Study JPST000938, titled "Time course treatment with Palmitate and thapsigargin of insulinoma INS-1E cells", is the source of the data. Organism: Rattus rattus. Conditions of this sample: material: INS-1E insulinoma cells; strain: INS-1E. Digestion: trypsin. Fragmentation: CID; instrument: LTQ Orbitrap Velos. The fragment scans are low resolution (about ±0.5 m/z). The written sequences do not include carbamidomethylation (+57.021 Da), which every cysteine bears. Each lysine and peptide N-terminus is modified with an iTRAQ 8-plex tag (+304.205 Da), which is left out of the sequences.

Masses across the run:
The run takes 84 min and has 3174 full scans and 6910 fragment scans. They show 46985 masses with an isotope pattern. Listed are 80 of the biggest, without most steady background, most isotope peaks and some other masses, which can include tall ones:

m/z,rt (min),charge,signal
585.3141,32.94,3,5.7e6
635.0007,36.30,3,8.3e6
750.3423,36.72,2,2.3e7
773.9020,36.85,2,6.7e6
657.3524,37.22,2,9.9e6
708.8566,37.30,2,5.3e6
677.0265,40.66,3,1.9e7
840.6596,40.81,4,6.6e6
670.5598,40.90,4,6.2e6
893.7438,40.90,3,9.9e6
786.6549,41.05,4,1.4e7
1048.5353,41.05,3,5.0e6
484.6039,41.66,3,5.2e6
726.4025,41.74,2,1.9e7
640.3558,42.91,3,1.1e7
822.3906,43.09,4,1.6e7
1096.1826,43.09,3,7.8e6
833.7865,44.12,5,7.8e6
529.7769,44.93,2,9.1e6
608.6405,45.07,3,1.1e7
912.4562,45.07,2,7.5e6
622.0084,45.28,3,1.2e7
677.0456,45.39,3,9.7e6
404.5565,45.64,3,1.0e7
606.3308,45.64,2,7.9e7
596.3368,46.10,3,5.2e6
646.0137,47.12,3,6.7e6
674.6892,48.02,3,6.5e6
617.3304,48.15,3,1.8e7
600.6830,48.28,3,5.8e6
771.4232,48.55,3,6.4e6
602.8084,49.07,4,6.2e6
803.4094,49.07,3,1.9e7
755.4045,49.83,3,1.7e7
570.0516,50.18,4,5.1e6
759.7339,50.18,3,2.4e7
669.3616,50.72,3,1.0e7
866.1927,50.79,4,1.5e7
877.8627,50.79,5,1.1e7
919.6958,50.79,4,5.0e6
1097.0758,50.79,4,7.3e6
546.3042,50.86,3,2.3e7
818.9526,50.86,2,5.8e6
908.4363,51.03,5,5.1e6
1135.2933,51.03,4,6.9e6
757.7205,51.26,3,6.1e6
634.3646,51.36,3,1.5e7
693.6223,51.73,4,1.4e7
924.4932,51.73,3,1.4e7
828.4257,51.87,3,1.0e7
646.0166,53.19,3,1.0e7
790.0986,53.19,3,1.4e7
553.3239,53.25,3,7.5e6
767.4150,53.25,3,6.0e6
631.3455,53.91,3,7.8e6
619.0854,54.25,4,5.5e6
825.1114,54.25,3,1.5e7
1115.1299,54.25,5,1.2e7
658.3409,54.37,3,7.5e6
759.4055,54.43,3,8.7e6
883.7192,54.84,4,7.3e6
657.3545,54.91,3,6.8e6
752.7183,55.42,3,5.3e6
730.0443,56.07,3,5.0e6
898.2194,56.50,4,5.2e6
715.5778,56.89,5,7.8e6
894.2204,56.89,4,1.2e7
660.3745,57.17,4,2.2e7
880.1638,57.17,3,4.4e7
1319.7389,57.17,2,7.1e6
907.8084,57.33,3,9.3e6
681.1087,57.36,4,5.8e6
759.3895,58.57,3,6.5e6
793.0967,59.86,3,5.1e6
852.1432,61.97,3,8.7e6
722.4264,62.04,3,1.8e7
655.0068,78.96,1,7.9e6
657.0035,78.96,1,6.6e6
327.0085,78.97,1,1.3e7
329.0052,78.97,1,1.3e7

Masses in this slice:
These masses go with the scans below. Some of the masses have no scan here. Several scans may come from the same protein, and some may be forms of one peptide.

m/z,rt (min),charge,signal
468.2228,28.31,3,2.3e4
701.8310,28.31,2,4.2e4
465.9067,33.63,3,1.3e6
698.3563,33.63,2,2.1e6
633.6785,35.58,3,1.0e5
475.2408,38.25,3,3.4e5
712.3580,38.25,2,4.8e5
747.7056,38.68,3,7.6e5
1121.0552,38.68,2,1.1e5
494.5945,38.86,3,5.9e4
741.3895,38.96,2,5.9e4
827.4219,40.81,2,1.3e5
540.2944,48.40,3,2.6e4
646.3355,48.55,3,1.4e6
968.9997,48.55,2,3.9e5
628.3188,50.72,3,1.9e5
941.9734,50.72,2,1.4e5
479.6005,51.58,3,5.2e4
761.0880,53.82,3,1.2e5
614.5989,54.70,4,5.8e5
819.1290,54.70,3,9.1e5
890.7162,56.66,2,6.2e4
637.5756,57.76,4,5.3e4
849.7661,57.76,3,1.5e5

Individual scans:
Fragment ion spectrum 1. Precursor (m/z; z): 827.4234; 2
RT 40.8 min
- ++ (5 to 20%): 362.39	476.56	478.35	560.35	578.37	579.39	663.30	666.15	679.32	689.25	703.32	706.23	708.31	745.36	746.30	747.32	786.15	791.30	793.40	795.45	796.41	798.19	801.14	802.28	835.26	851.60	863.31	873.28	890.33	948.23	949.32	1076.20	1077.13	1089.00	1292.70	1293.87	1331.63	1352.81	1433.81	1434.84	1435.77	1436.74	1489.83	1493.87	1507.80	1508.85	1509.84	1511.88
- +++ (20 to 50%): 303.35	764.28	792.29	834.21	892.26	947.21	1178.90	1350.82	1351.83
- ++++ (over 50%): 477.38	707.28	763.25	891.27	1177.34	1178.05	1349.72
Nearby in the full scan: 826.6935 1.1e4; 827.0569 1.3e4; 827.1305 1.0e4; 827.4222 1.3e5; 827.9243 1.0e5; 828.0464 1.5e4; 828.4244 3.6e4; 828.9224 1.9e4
Fragment assignments: y2 303.35, b1 362.39, b2 477.38, b2+i 478.35, b3-H2O 560.35, b3 578.37, y5 666.15, a4 679.32, b4-H2O 689.25, b4 707.28, b4+i 708.31, y6-H2O 745.36, y6-NH3 746.30, y6-NH3+i 747.32, y6 763.25, y6+i 764.28, a5 792.29, b5-H2O 802.28, y7 834.21, y7+i 835.26, b6-H2O 873.28, b6 891.27, b6+i 892.26, y8 947.21, y8+i 948.23, y10 1177.34, y11 1292.70, y11+i 1293.87
Putative peptide: GDTELAPSFEQR
Probability correct: 99%
From: Capping protein regulator and myosin 1 linker 2 (Carmil2, A0A8I6AF10, Rattus norvegicus)

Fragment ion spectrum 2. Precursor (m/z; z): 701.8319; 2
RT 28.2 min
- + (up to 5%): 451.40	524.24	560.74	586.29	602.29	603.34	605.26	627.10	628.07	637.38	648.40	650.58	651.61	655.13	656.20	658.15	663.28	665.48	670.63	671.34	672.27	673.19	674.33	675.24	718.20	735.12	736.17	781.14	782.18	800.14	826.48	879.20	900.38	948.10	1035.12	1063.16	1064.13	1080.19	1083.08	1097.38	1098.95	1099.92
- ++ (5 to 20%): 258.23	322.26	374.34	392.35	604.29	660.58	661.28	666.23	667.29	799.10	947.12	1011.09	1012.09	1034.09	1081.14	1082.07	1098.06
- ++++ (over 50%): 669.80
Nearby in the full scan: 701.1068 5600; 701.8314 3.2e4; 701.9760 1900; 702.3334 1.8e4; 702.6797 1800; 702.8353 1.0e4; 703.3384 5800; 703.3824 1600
Fragment assignments: y2 322.26, b1 392.35, b3 604.29, b3+i 605.26, y5 671.34, y6-NH3 782.18, y6 799.10, y6+i 800.14, y8 1011.09, y8+i 1012.09, b7 1081.14, b7+i 1082.07
Putative peptide: SPDQFSDM[+15.9949]R
Probability correct: 99%
From: LIM domain 7 (Lmo7, A0ABK0LP56, Rattus norvegicus)

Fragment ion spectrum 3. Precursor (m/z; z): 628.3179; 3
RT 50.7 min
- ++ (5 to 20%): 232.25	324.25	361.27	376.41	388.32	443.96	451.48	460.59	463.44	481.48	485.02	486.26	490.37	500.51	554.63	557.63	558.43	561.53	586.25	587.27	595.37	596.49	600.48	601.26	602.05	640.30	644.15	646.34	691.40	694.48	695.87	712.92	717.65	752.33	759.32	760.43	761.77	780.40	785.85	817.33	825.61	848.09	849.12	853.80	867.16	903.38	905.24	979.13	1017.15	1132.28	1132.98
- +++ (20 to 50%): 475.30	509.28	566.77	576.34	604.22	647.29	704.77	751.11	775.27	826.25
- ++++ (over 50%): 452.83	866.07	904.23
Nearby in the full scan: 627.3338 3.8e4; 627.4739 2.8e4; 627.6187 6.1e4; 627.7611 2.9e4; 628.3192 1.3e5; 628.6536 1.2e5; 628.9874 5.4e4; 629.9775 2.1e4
Fragment assignments: b4(2+) 324.25, b6(2+) 452.83, y4 475.30, y8(2+) 490.37, b7(2+) 509.28, y9(2+) 554.63, b8-H2O(2+) 557.63, b8(2+) 566.77, b3 576.34, y5 604.22, b9(2+) 640.30, b4 647.29, b10-H2O(2+) 695.87, b10(2+) 704.77, y6 751.11, b11(2+) or y13(2+) 761.77, b5 775.27, b12-H2O(2+) 817.33, b12(2+) 826.25, y7-NH3 849.12, y7 866.07, y7+i 867.16, b6 904.23, b6+i 905.24, y8 979.13, b8 1132.28
Putative peptide: GTLAQELDFENEGR
Probability correct: 99%
From: AarF domain containing kinase 5 (Adck5, G3V9I7, Rattus norvegicus)

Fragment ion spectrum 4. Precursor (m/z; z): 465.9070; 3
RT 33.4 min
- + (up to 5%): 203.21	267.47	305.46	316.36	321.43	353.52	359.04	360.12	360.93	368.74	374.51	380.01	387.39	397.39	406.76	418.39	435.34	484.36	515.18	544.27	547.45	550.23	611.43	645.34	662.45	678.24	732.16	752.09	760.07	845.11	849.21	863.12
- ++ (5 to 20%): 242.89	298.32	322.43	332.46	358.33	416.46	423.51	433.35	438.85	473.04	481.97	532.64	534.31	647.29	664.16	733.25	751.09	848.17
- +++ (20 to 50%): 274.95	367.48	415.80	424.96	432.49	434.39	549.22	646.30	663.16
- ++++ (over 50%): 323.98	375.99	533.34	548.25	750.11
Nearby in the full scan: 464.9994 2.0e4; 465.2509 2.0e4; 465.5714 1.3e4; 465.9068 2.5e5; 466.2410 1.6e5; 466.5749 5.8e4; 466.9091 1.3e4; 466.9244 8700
Fragment assignments: y4(2+) 274.95, y5(2+) 332.46, b4-H2O(2+) 358.33, b4(2+) 367.48, y6(2+) 375.99, b5-H2O(2+) 415.80, b5(2+) 424.96, y7(2+) 432.49, b1 434.39, b1+i 435.34, b2-H2O 515.18, b2 533.34, b2+i 534.31, y4 548.25, y4+i 549.22, b3 646.30, b3+i 647.29, y5 663.16, y5+i 664.16, y6 750.11, y6+i 751.09, b5 848.17, b5+i 849.21
Putative peptide: EVLSDPEM[+15.9949]R
Probability correct: 99%
From: DnaJ homolog subfamily C member 3 (Dnajc3, Q9R0T3, Rattus norvegicus)

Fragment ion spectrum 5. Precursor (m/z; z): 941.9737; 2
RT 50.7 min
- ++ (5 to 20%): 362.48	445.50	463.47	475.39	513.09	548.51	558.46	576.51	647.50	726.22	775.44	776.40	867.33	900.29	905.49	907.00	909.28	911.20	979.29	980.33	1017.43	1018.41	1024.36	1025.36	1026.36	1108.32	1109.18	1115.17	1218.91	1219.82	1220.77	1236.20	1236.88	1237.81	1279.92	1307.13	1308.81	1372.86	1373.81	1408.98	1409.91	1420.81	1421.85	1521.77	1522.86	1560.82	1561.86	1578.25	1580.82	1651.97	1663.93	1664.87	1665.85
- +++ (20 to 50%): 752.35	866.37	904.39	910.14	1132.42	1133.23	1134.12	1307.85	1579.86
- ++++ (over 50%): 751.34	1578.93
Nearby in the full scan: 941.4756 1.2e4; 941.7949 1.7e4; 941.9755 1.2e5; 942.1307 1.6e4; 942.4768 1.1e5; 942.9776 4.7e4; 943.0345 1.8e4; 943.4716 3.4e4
The same neutral mass as scan 3, at another charge and at about the same time. Recurring here: that scan's b4, b5, b6, b8, y4, y6, y7 and y8.
Fragment assignments: b1 362.48, b2 463.47, y4 475.39, a3 548.51, b3-H2O 558.46, b3 576.51, b4 647.50, y6 751.34, y6+i 752.35, b5 775.44, b5+i 776.40, y7 866.37, y7+i 867.33, b6 904.39, b6+i 905.49, y8 979.29, y8+i 980.33, b7 1017.43, b7+i 1018.41, y9 1108.32, b8 1132.42, b9 1279.92, b10 1408.98, b10+i 1409.91, y12 1420.81, y12+i 1421.85, y13 1521.77, b12 1651.97
Putative peptide: GTLAQELDFENEGR
Probability correct: 99%
From: AarF domain containing kinase 5 (Adck5, G3V9I7, Rattus norvegicus)

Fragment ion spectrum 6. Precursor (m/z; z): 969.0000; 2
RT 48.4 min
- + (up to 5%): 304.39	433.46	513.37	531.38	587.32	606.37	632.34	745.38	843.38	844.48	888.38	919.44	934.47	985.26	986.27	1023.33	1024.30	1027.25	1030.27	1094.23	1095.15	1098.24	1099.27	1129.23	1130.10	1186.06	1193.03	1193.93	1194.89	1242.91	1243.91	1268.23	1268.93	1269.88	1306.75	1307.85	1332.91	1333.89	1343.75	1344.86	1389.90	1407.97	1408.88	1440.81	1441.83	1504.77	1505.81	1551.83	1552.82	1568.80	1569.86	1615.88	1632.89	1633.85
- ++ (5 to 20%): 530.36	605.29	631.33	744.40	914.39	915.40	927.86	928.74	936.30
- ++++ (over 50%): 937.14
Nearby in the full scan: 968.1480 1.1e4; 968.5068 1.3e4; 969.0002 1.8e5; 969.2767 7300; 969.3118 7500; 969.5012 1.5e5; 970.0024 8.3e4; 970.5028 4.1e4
Fragment assignments: y4 530.36, y4+i 531.38, b3 605.29, b3+i 606.37, y5 631.33, y5+i 632.34, y6 744.40, y6+i 745.38, y7 843.38, y7+i 844.48, y8 914.39, b10 1306.75, b10+i 1307.85, y12 1332.91, y12+i 1333.89, b11 1407.97, b11+i 1408.88
Putative peptide: QGDM[+15.9949]SLAAVLTPEER
Probability correct: 99%
From: RCG25289 (Epm2aip1, A6I3J2, Rattus norvegicus)

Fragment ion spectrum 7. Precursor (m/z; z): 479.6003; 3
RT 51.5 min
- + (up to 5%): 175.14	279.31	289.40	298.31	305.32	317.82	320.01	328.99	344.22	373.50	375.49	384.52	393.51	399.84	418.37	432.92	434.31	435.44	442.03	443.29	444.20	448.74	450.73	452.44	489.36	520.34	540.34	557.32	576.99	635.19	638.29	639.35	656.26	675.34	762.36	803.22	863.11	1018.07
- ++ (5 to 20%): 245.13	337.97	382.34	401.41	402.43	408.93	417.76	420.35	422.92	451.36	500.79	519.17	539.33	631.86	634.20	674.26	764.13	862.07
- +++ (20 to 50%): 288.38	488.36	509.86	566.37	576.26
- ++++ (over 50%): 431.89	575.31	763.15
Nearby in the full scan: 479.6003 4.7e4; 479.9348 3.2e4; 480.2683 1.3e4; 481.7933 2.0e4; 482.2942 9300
Fragment assignments: y1 175.14, y5(2+) 288.38, y6(2+) 337.97, b4(2+) 382.34, y3 401.41, b1 420.35, b5-H2O(2+) 422.92, b5(2+) 431.89, y8-H2O(2+) 450.73, y4 488.36, y4+i 489.36, b2 519.17, b2+i 520.34, y5-H2O 557.32, b8-H2O(2+) 566.37, y5 or b8(2+) 575.31, b9(2+) 631.86, b3 634.20, b3+i 635.19, y6 674.26, y6+i 675.34, b4 763.15, b4+i 764.13
Putative peptide: DVDEVSSLLR
Probability correct: 99%
From: T-complex protein 1 subunit theta (Cct8, D4ACB8, Rattus norvegicus)

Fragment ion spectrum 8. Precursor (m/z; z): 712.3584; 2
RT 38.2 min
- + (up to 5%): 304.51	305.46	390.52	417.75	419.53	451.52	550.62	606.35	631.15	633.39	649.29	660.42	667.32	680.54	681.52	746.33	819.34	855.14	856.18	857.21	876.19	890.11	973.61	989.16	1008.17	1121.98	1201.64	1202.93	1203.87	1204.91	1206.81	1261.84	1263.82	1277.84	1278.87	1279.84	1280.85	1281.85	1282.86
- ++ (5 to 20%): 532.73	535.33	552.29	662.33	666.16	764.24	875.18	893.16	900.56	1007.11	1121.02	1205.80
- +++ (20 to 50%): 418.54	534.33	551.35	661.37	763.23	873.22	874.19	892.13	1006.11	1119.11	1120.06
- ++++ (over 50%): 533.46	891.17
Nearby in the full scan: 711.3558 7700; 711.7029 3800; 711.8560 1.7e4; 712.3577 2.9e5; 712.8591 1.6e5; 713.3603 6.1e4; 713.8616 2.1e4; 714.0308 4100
Fragment assignments: b2 533.46, b2+i 534.33, y4 551.35, y4+i 552.29, a3 633.39, y5-NH3 649.29, b3 661.37, b3+i 662.33, y5 666.16, y5+i 667.32, y6-NH3 746.33, y6 763.23, y6+i 764.24, b5 873.22, y7-NH3 874.19, y7-NH3+i 875.18, y7 891.17, y7+i 892.13, y8 1006.11, y8+i 1007.11
Putative peptide: LDQPDW[+31.9898]TGR
Probability correct: 85%
From: Adaptin ear-binding coat-associated protein 1 (Necap1, P69682, Rattus norvegicus)

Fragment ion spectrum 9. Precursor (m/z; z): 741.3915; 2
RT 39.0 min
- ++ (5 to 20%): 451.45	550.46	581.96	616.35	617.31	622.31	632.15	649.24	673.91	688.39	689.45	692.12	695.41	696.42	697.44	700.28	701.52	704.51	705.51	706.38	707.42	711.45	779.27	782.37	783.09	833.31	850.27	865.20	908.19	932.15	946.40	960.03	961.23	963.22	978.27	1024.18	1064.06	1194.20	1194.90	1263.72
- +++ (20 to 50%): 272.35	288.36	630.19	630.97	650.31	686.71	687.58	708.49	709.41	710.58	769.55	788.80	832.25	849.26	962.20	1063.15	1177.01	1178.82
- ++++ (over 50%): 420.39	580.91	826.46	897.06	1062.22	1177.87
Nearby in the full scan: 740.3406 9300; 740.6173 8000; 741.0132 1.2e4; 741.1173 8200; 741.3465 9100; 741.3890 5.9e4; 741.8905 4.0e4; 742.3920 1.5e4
Fragment assignments: y2 288.36, b1 420.39, a3 622.31, b3 650.31, y7 832.25, y7+i 833.31, b5 865.20, b6 978.27, y9 1062.22, y9+i 1063.15
Putative peptide: DTESQLSELR
Probability correct: 95%
From: Golgin subfamily A member 4 (Golga4, Q5U4E6, Rattus norvegicus)

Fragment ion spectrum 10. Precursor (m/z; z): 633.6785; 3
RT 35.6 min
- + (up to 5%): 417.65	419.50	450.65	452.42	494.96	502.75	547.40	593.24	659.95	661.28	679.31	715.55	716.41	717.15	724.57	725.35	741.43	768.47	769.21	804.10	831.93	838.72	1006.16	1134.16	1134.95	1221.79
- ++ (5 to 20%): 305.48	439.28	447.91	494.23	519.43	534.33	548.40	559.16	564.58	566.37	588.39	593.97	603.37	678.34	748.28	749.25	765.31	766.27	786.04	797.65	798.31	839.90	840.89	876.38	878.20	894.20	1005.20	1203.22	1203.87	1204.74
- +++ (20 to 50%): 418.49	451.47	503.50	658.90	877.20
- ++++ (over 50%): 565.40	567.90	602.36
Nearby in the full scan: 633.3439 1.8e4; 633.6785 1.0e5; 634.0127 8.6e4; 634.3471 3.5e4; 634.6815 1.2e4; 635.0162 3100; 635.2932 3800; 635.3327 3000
Fragment assignments: y5(2+) 447.91, y1 451.47, y1+i 452.42, b6(2+) 503.50, b7-H2O(2+) or b7-NH3(2+) 559.16, y2 565.40, y2+i 566.37, b7(2+) 567.90, b8-H2O(2+) 602.36, b9-H2O(2+) 658.90, y3-NH3 661.28, y3 678.34, y3+i 679.31, y10(2+) 741.43, y4-NH3 748.28, b4 749.25, y4 765.31, y4+i 766.27, b5 877.20, b5+i 878.20, y5 894.20, b6 1005.20, b6+i 1006.16
Putative peptide: ITDDQQESLNK
Probability correct: 99%
From: Lupus La protein homolog (Ssb, P38656, Rattus norvegicus)

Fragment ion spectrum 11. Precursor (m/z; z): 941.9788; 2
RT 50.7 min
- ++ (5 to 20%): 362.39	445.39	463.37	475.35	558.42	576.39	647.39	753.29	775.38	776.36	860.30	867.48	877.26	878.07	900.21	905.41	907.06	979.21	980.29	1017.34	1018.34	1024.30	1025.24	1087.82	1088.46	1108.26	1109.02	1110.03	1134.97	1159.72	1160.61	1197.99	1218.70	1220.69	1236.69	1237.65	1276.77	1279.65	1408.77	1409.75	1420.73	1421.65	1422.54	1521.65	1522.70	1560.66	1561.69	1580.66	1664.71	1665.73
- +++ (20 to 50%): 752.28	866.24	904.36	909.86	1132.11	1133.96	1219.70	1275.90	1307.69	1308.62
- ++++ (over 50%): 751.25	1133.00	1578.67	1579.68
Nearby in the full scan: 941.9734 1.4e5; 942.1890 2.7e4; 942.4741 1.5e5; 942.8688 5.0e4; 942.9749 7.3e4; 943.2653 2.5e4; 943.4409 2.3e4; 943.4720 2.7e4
Same precursor as scan 5 and at about the same time. Recurring here: scan 5's b10, y4, y6, y7, y8, y9, y12 and y13.
Fragment assignments: b1 362.39, b2-H2O 445.39, b2 463.37, y4 475.35, b3-H2O 558.42, b3 576.39, b4 647.39, y6 751.25, y6+i 752.28, b5 775.38, b5+i 776.36, y7 866.24, b6 904.36, b6+i 905.41, y8 979.21, y8+i 980.29, y9 1108.26, y10 1236.69, y10+i 1237.65, b9 1279.65, y11 1307.69, y11+i 1308.62, b10 1408.77, b10+i 1409.75, y12 1420.73, y12+i 1421.65, y13 1521.65
Putative peptide: GTLAQELDFENEGR
Probability correct: 99%
From: AarF domain containing kinase 5 (Adck5, G3V9I7, Rattus norvegicus)

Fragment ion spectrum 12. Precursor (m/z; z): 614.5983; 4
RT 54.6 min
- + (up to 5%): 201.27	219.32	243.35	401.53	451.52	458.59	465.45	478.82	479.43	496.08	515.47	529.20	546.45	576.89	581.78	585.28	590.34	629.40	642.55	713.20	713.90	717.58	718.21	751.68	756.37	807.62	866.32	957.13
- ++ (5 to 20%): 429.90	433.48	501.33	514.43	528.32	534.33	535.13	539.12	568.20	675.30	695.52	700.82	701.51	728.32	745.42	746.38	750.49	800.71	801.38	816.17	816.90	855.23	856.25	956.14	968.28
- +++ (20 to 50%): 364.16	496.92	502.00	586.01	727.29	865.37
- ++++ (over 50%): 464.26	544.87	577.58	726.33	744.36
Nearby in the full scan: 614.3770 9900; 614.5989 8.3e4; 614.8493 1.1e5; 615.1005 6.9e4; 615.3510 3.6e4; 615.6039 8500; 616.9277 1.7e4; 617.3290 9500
Fragment assignments: y6(2+) 364.16, y4 514.43, y4+i 515.47, b2 546.45, y5 629.40, y14(3+) 675.30, b7-H3PO4(2+) 695.52, y9(2+) 700.82, b3 713.20, y6 726.33, y6+i 727.29, b7(2+) 744.36, y10(2+) 750.49, y7 855.23, y7+i 856.25, b9(2+) or b10-H3PO4(2+) 865.37
Putative peptide: QIS[+79.9663]QDVKLEPDILLR
Probability correct: 98%
From: AMP deaminase 2 (Ampd2, Q02356, Rattus norvegicus)

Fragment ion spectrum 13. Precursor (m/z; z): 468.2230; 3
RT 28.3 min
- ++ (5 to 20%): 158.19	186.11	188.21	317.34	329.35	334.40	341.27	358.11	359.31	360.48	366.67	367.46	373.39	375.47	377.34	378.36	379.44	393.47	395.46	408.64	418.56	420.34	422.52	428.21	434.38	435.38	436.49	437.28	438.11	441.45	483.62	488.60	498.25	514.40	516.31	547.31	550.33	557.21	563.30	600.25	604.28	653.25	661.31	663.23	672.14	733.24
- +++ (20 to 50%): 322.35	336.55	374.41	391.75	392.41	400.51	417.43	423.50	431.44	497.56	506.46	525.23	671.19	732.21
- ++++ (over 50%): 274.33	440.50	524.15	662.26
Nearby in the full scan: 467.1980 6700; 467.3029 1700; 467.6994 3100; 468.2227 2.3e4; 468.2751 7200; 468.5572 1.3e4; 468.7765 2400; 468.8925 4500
Same neutral mass as scan 2, in a different charge state and at about the same time. Recurring here: scan 2's b1, b3 and y5.
Fragment assignments: b4(2+) 366.67, b1 392.41, b1+i 393.47, b5-H2O(2+) 431.44, y3 437.28, b5(2+) 440.50, y8(2+) 506.46, y4 524.15, y4+i 525.23, b3 604.28, y5 671.19, y5+i 672.14, b4 732.21, b4+i 733.24
Putative peptide: SPDQFSDM[+15.9949]R
Probability correct: 99%
From: LIM domain 7 (Lmo7, A0ABK0LP56, Rattus norvegicus)

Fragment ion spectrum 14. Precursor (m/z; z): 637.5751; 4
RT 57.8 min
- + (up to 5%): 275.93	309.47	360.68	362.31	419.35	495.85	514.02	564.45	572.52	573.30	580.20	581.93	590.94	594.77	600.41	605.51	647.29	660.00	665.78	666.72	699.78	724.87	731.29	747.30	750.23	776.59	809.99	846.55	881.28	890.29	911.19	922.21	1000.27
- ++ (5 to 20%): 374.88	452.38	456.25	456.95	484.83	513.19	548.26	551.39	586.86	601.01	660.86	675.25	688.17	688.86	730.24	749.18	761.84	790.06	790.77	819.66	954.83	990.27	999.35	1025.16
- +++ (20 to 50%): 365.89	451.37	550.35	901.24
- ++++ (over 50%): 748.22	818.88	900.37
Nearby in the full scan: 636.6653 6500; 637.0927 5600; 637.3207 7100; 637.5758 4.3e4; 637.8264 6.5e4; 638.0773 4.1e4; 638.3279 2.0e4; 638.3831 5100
Fragment assignments: b1 362.31, b5(2+) 374.88, b2 419.35, y1 451.37, y1+i 452.38, b6(2+) 456.25, b7(2+) 484.83, b3 548.26, y2 550.35, y2+i 551.39, b9(2+) 586.86, b5-H2O 730.24, b5-H2O+i 731.29, b5 748.22, b5+i 749.18, y10(2+) 761.84, y11(2+) 790.77, y12(2+) 818.88, y13(2+) 900.37, b16(2+) 999.35
Putative peptide: GGESIYGGFFEDESFAVK
Probability correct: 99%
From: Peptidyl-prolyl cis-trans isomerase G (Ppig, O55035, Rattus norvegicus)

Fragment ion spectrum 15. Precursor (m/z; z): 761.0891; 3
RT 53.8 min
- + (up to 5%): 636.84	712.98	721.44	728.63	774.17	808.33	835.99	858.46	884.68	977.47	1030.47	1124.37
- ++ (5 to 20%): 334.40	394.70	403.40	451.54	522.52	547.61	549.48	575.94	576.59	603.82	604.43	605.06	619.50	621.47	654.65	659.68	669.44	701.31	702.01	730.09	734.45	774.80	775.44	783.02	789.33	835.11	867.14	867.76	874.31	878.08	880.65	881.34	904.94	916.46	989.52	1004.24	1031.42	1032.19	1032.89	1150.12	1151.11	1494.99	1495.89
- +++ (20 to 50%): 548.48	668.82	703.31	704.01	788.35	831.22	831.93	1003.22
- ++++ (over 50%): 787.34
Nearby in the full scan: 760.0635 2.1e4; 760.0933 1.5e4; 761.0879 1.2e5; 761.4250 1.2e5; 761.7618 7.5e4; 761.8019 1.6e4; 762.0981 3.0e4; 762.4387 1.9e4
Fragment assignments: y1 451.54, y2 548.48, y2+i 549.48, b7(2+) 575.94, b8(2+) 604.43, y3 619.50, b9(2+) 668.82, b10-H2O(2+) 703.31, y5 787.34, y5+i 788.35, b13(2+) 831.93, b14(2+) or y14(2+) 867.76, b5 874.31, b11 1494.99, b11+i 1495.89
Putative peptide: EIDVLEFGESAPAAPK
Probability correct: 99%
From: Paralemmin-1 (Palm, Q920Q0, Rattus norvegicus)

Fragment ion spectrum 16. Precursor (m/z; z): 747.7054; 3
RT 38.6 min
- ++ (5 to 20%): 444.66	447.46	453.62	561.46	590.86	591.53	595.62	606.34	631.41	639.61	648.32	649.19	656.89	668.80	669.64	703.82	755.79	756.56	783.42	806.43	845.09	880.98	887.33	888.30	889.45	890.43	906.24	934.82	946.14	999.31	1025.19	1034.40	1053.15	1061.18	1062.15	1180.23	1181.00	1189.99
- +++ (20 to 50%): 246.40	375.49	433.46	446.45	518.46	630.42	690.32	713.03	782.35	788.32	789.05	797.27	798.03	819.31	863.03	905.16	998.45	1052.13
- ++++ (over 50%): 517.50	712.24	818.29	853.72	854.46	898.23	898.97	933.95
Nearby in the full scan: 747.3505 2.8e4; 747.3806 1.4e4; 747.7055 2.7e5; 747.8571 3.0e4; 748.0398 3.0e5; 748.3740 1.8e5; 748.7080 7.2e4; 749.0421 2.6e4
Fragment assignments: y2 246.40, y3 375.49, b1 433.46, y4 446.45, y4+i 447.46, y5 517.50, y5+i 518.46, b2 561.46, y11(2+) 595.62, y6 630.42, y6+i 631.41, b8-H2O(2+) 639.61, b8(2+) 648.32, y12(2+) 668.80, b3 690.32, y13(2+) or b9(2+) 712.24, b10(2+) 755.79, b11(2+) 806.43, y8 or b4 818.29, b12(2+) 863.03, b13-H2O(2+) 889.45, b13(2+) 898.23, y16(2+) 905.16, b14(2+) 933.95, b15(2+) 998.45, b16-H2O(2+) 1025.19, b16(2+) or b6-H2O 1034.40
Putative peptide: QQEQSFQDQSTLAAEAR
Probability correct: 99%
From: tRNA-splicing endonuclease subunit Sen34 (Tsen34, A0ABK0L8H2, Rattus norvegicus)

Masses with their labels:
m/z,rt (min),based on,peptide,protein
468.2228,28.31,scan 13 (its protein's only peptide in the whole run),SPDQFSDM[+15.9949]R,Lmo7 (rests on one peptide)
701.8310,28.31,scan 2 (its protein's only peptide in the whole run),SPDQFSDM[+15.9949]R,Lmo7 (rests on one peptide)
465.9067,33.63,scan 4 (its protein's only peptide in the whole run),EVLSDPEM[+15.9949]R,Dnajc3 (rests on one peptide)
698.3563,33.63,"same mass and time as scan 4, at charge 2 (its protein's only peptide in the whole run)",EVLSDPEM[+15.9949]R,Dnajc3 (rests on one peptide)
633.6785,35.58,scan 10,ITDDQQESLNK,Ssb
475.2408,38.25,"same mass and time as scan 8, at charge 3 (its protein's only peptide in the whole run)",LDQPDW[+31.9898]TGR,Necap1 (rests on one peptide)
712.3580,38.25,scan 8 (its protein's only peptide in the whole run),LDQPDW[+31.9898]TGR,Necap1 (rests on one peptide)
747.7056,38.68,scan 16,QQEQSFQDQSTLAAEAR,Tsen34
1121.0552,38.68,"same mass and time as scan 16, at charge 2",QQEQSFQDQSTLAAEAR,Tsen34
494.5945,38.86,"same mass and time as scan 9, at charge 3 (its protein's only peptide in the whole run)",DTESQLSELR,Golga4 (rests on one peptide)
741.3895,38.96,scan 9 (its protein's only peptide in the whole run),DTESQLSELR,Golga4 (rests on one peptide)
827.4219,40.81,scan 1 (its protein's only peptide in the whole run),GDTELAPSFEQR,Carmil2 (rests on one peptide)
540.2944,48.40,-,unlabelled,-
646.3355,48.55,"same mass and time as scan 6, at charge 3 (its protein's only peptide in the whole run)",QGDM[+15.9949]SLAAVLTPEER,Epm2aip1 (rests on one peptide)
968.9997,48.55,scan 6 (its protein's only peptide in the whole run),QGDM[+15.9949]SLAAVLTPEER,Epm2aip1 (rests on one peptide)
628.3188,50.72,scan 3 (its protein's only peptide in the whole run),GTLAQELDFENEGR,Adck5 (rests on one peptide)
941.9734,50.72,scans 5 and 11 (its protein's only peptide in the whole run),GTLAQELDFENEGR,Adck5 (rests on one peptide)
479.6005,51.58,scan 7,DVDEVSSLLR,Cct8
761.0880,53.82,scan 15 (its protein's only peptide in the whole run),EIDVLEFGESAPAAPK,Palm (rests on one peptide)
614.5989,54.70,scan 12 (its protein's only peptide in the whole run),QIS[+79.9663]QDVKLEPDILLR,Ampd2 (rests on one peptide)
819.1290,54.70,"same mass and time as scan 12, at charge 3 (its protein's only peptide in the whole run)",QIS[+79.9663]QDVKLEPDILLR,Ampd2 (rests on one peptide)
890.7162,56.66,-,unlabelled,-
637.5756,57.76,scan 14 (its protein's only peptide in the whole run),GGESIYGGFFEDESFAVK,Ppig (rests on one peptide)
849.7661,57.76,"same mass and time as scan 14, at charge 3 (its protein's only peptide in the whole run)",GGESIYGGFFEDESFAVK,Ppig (rests on one peptide)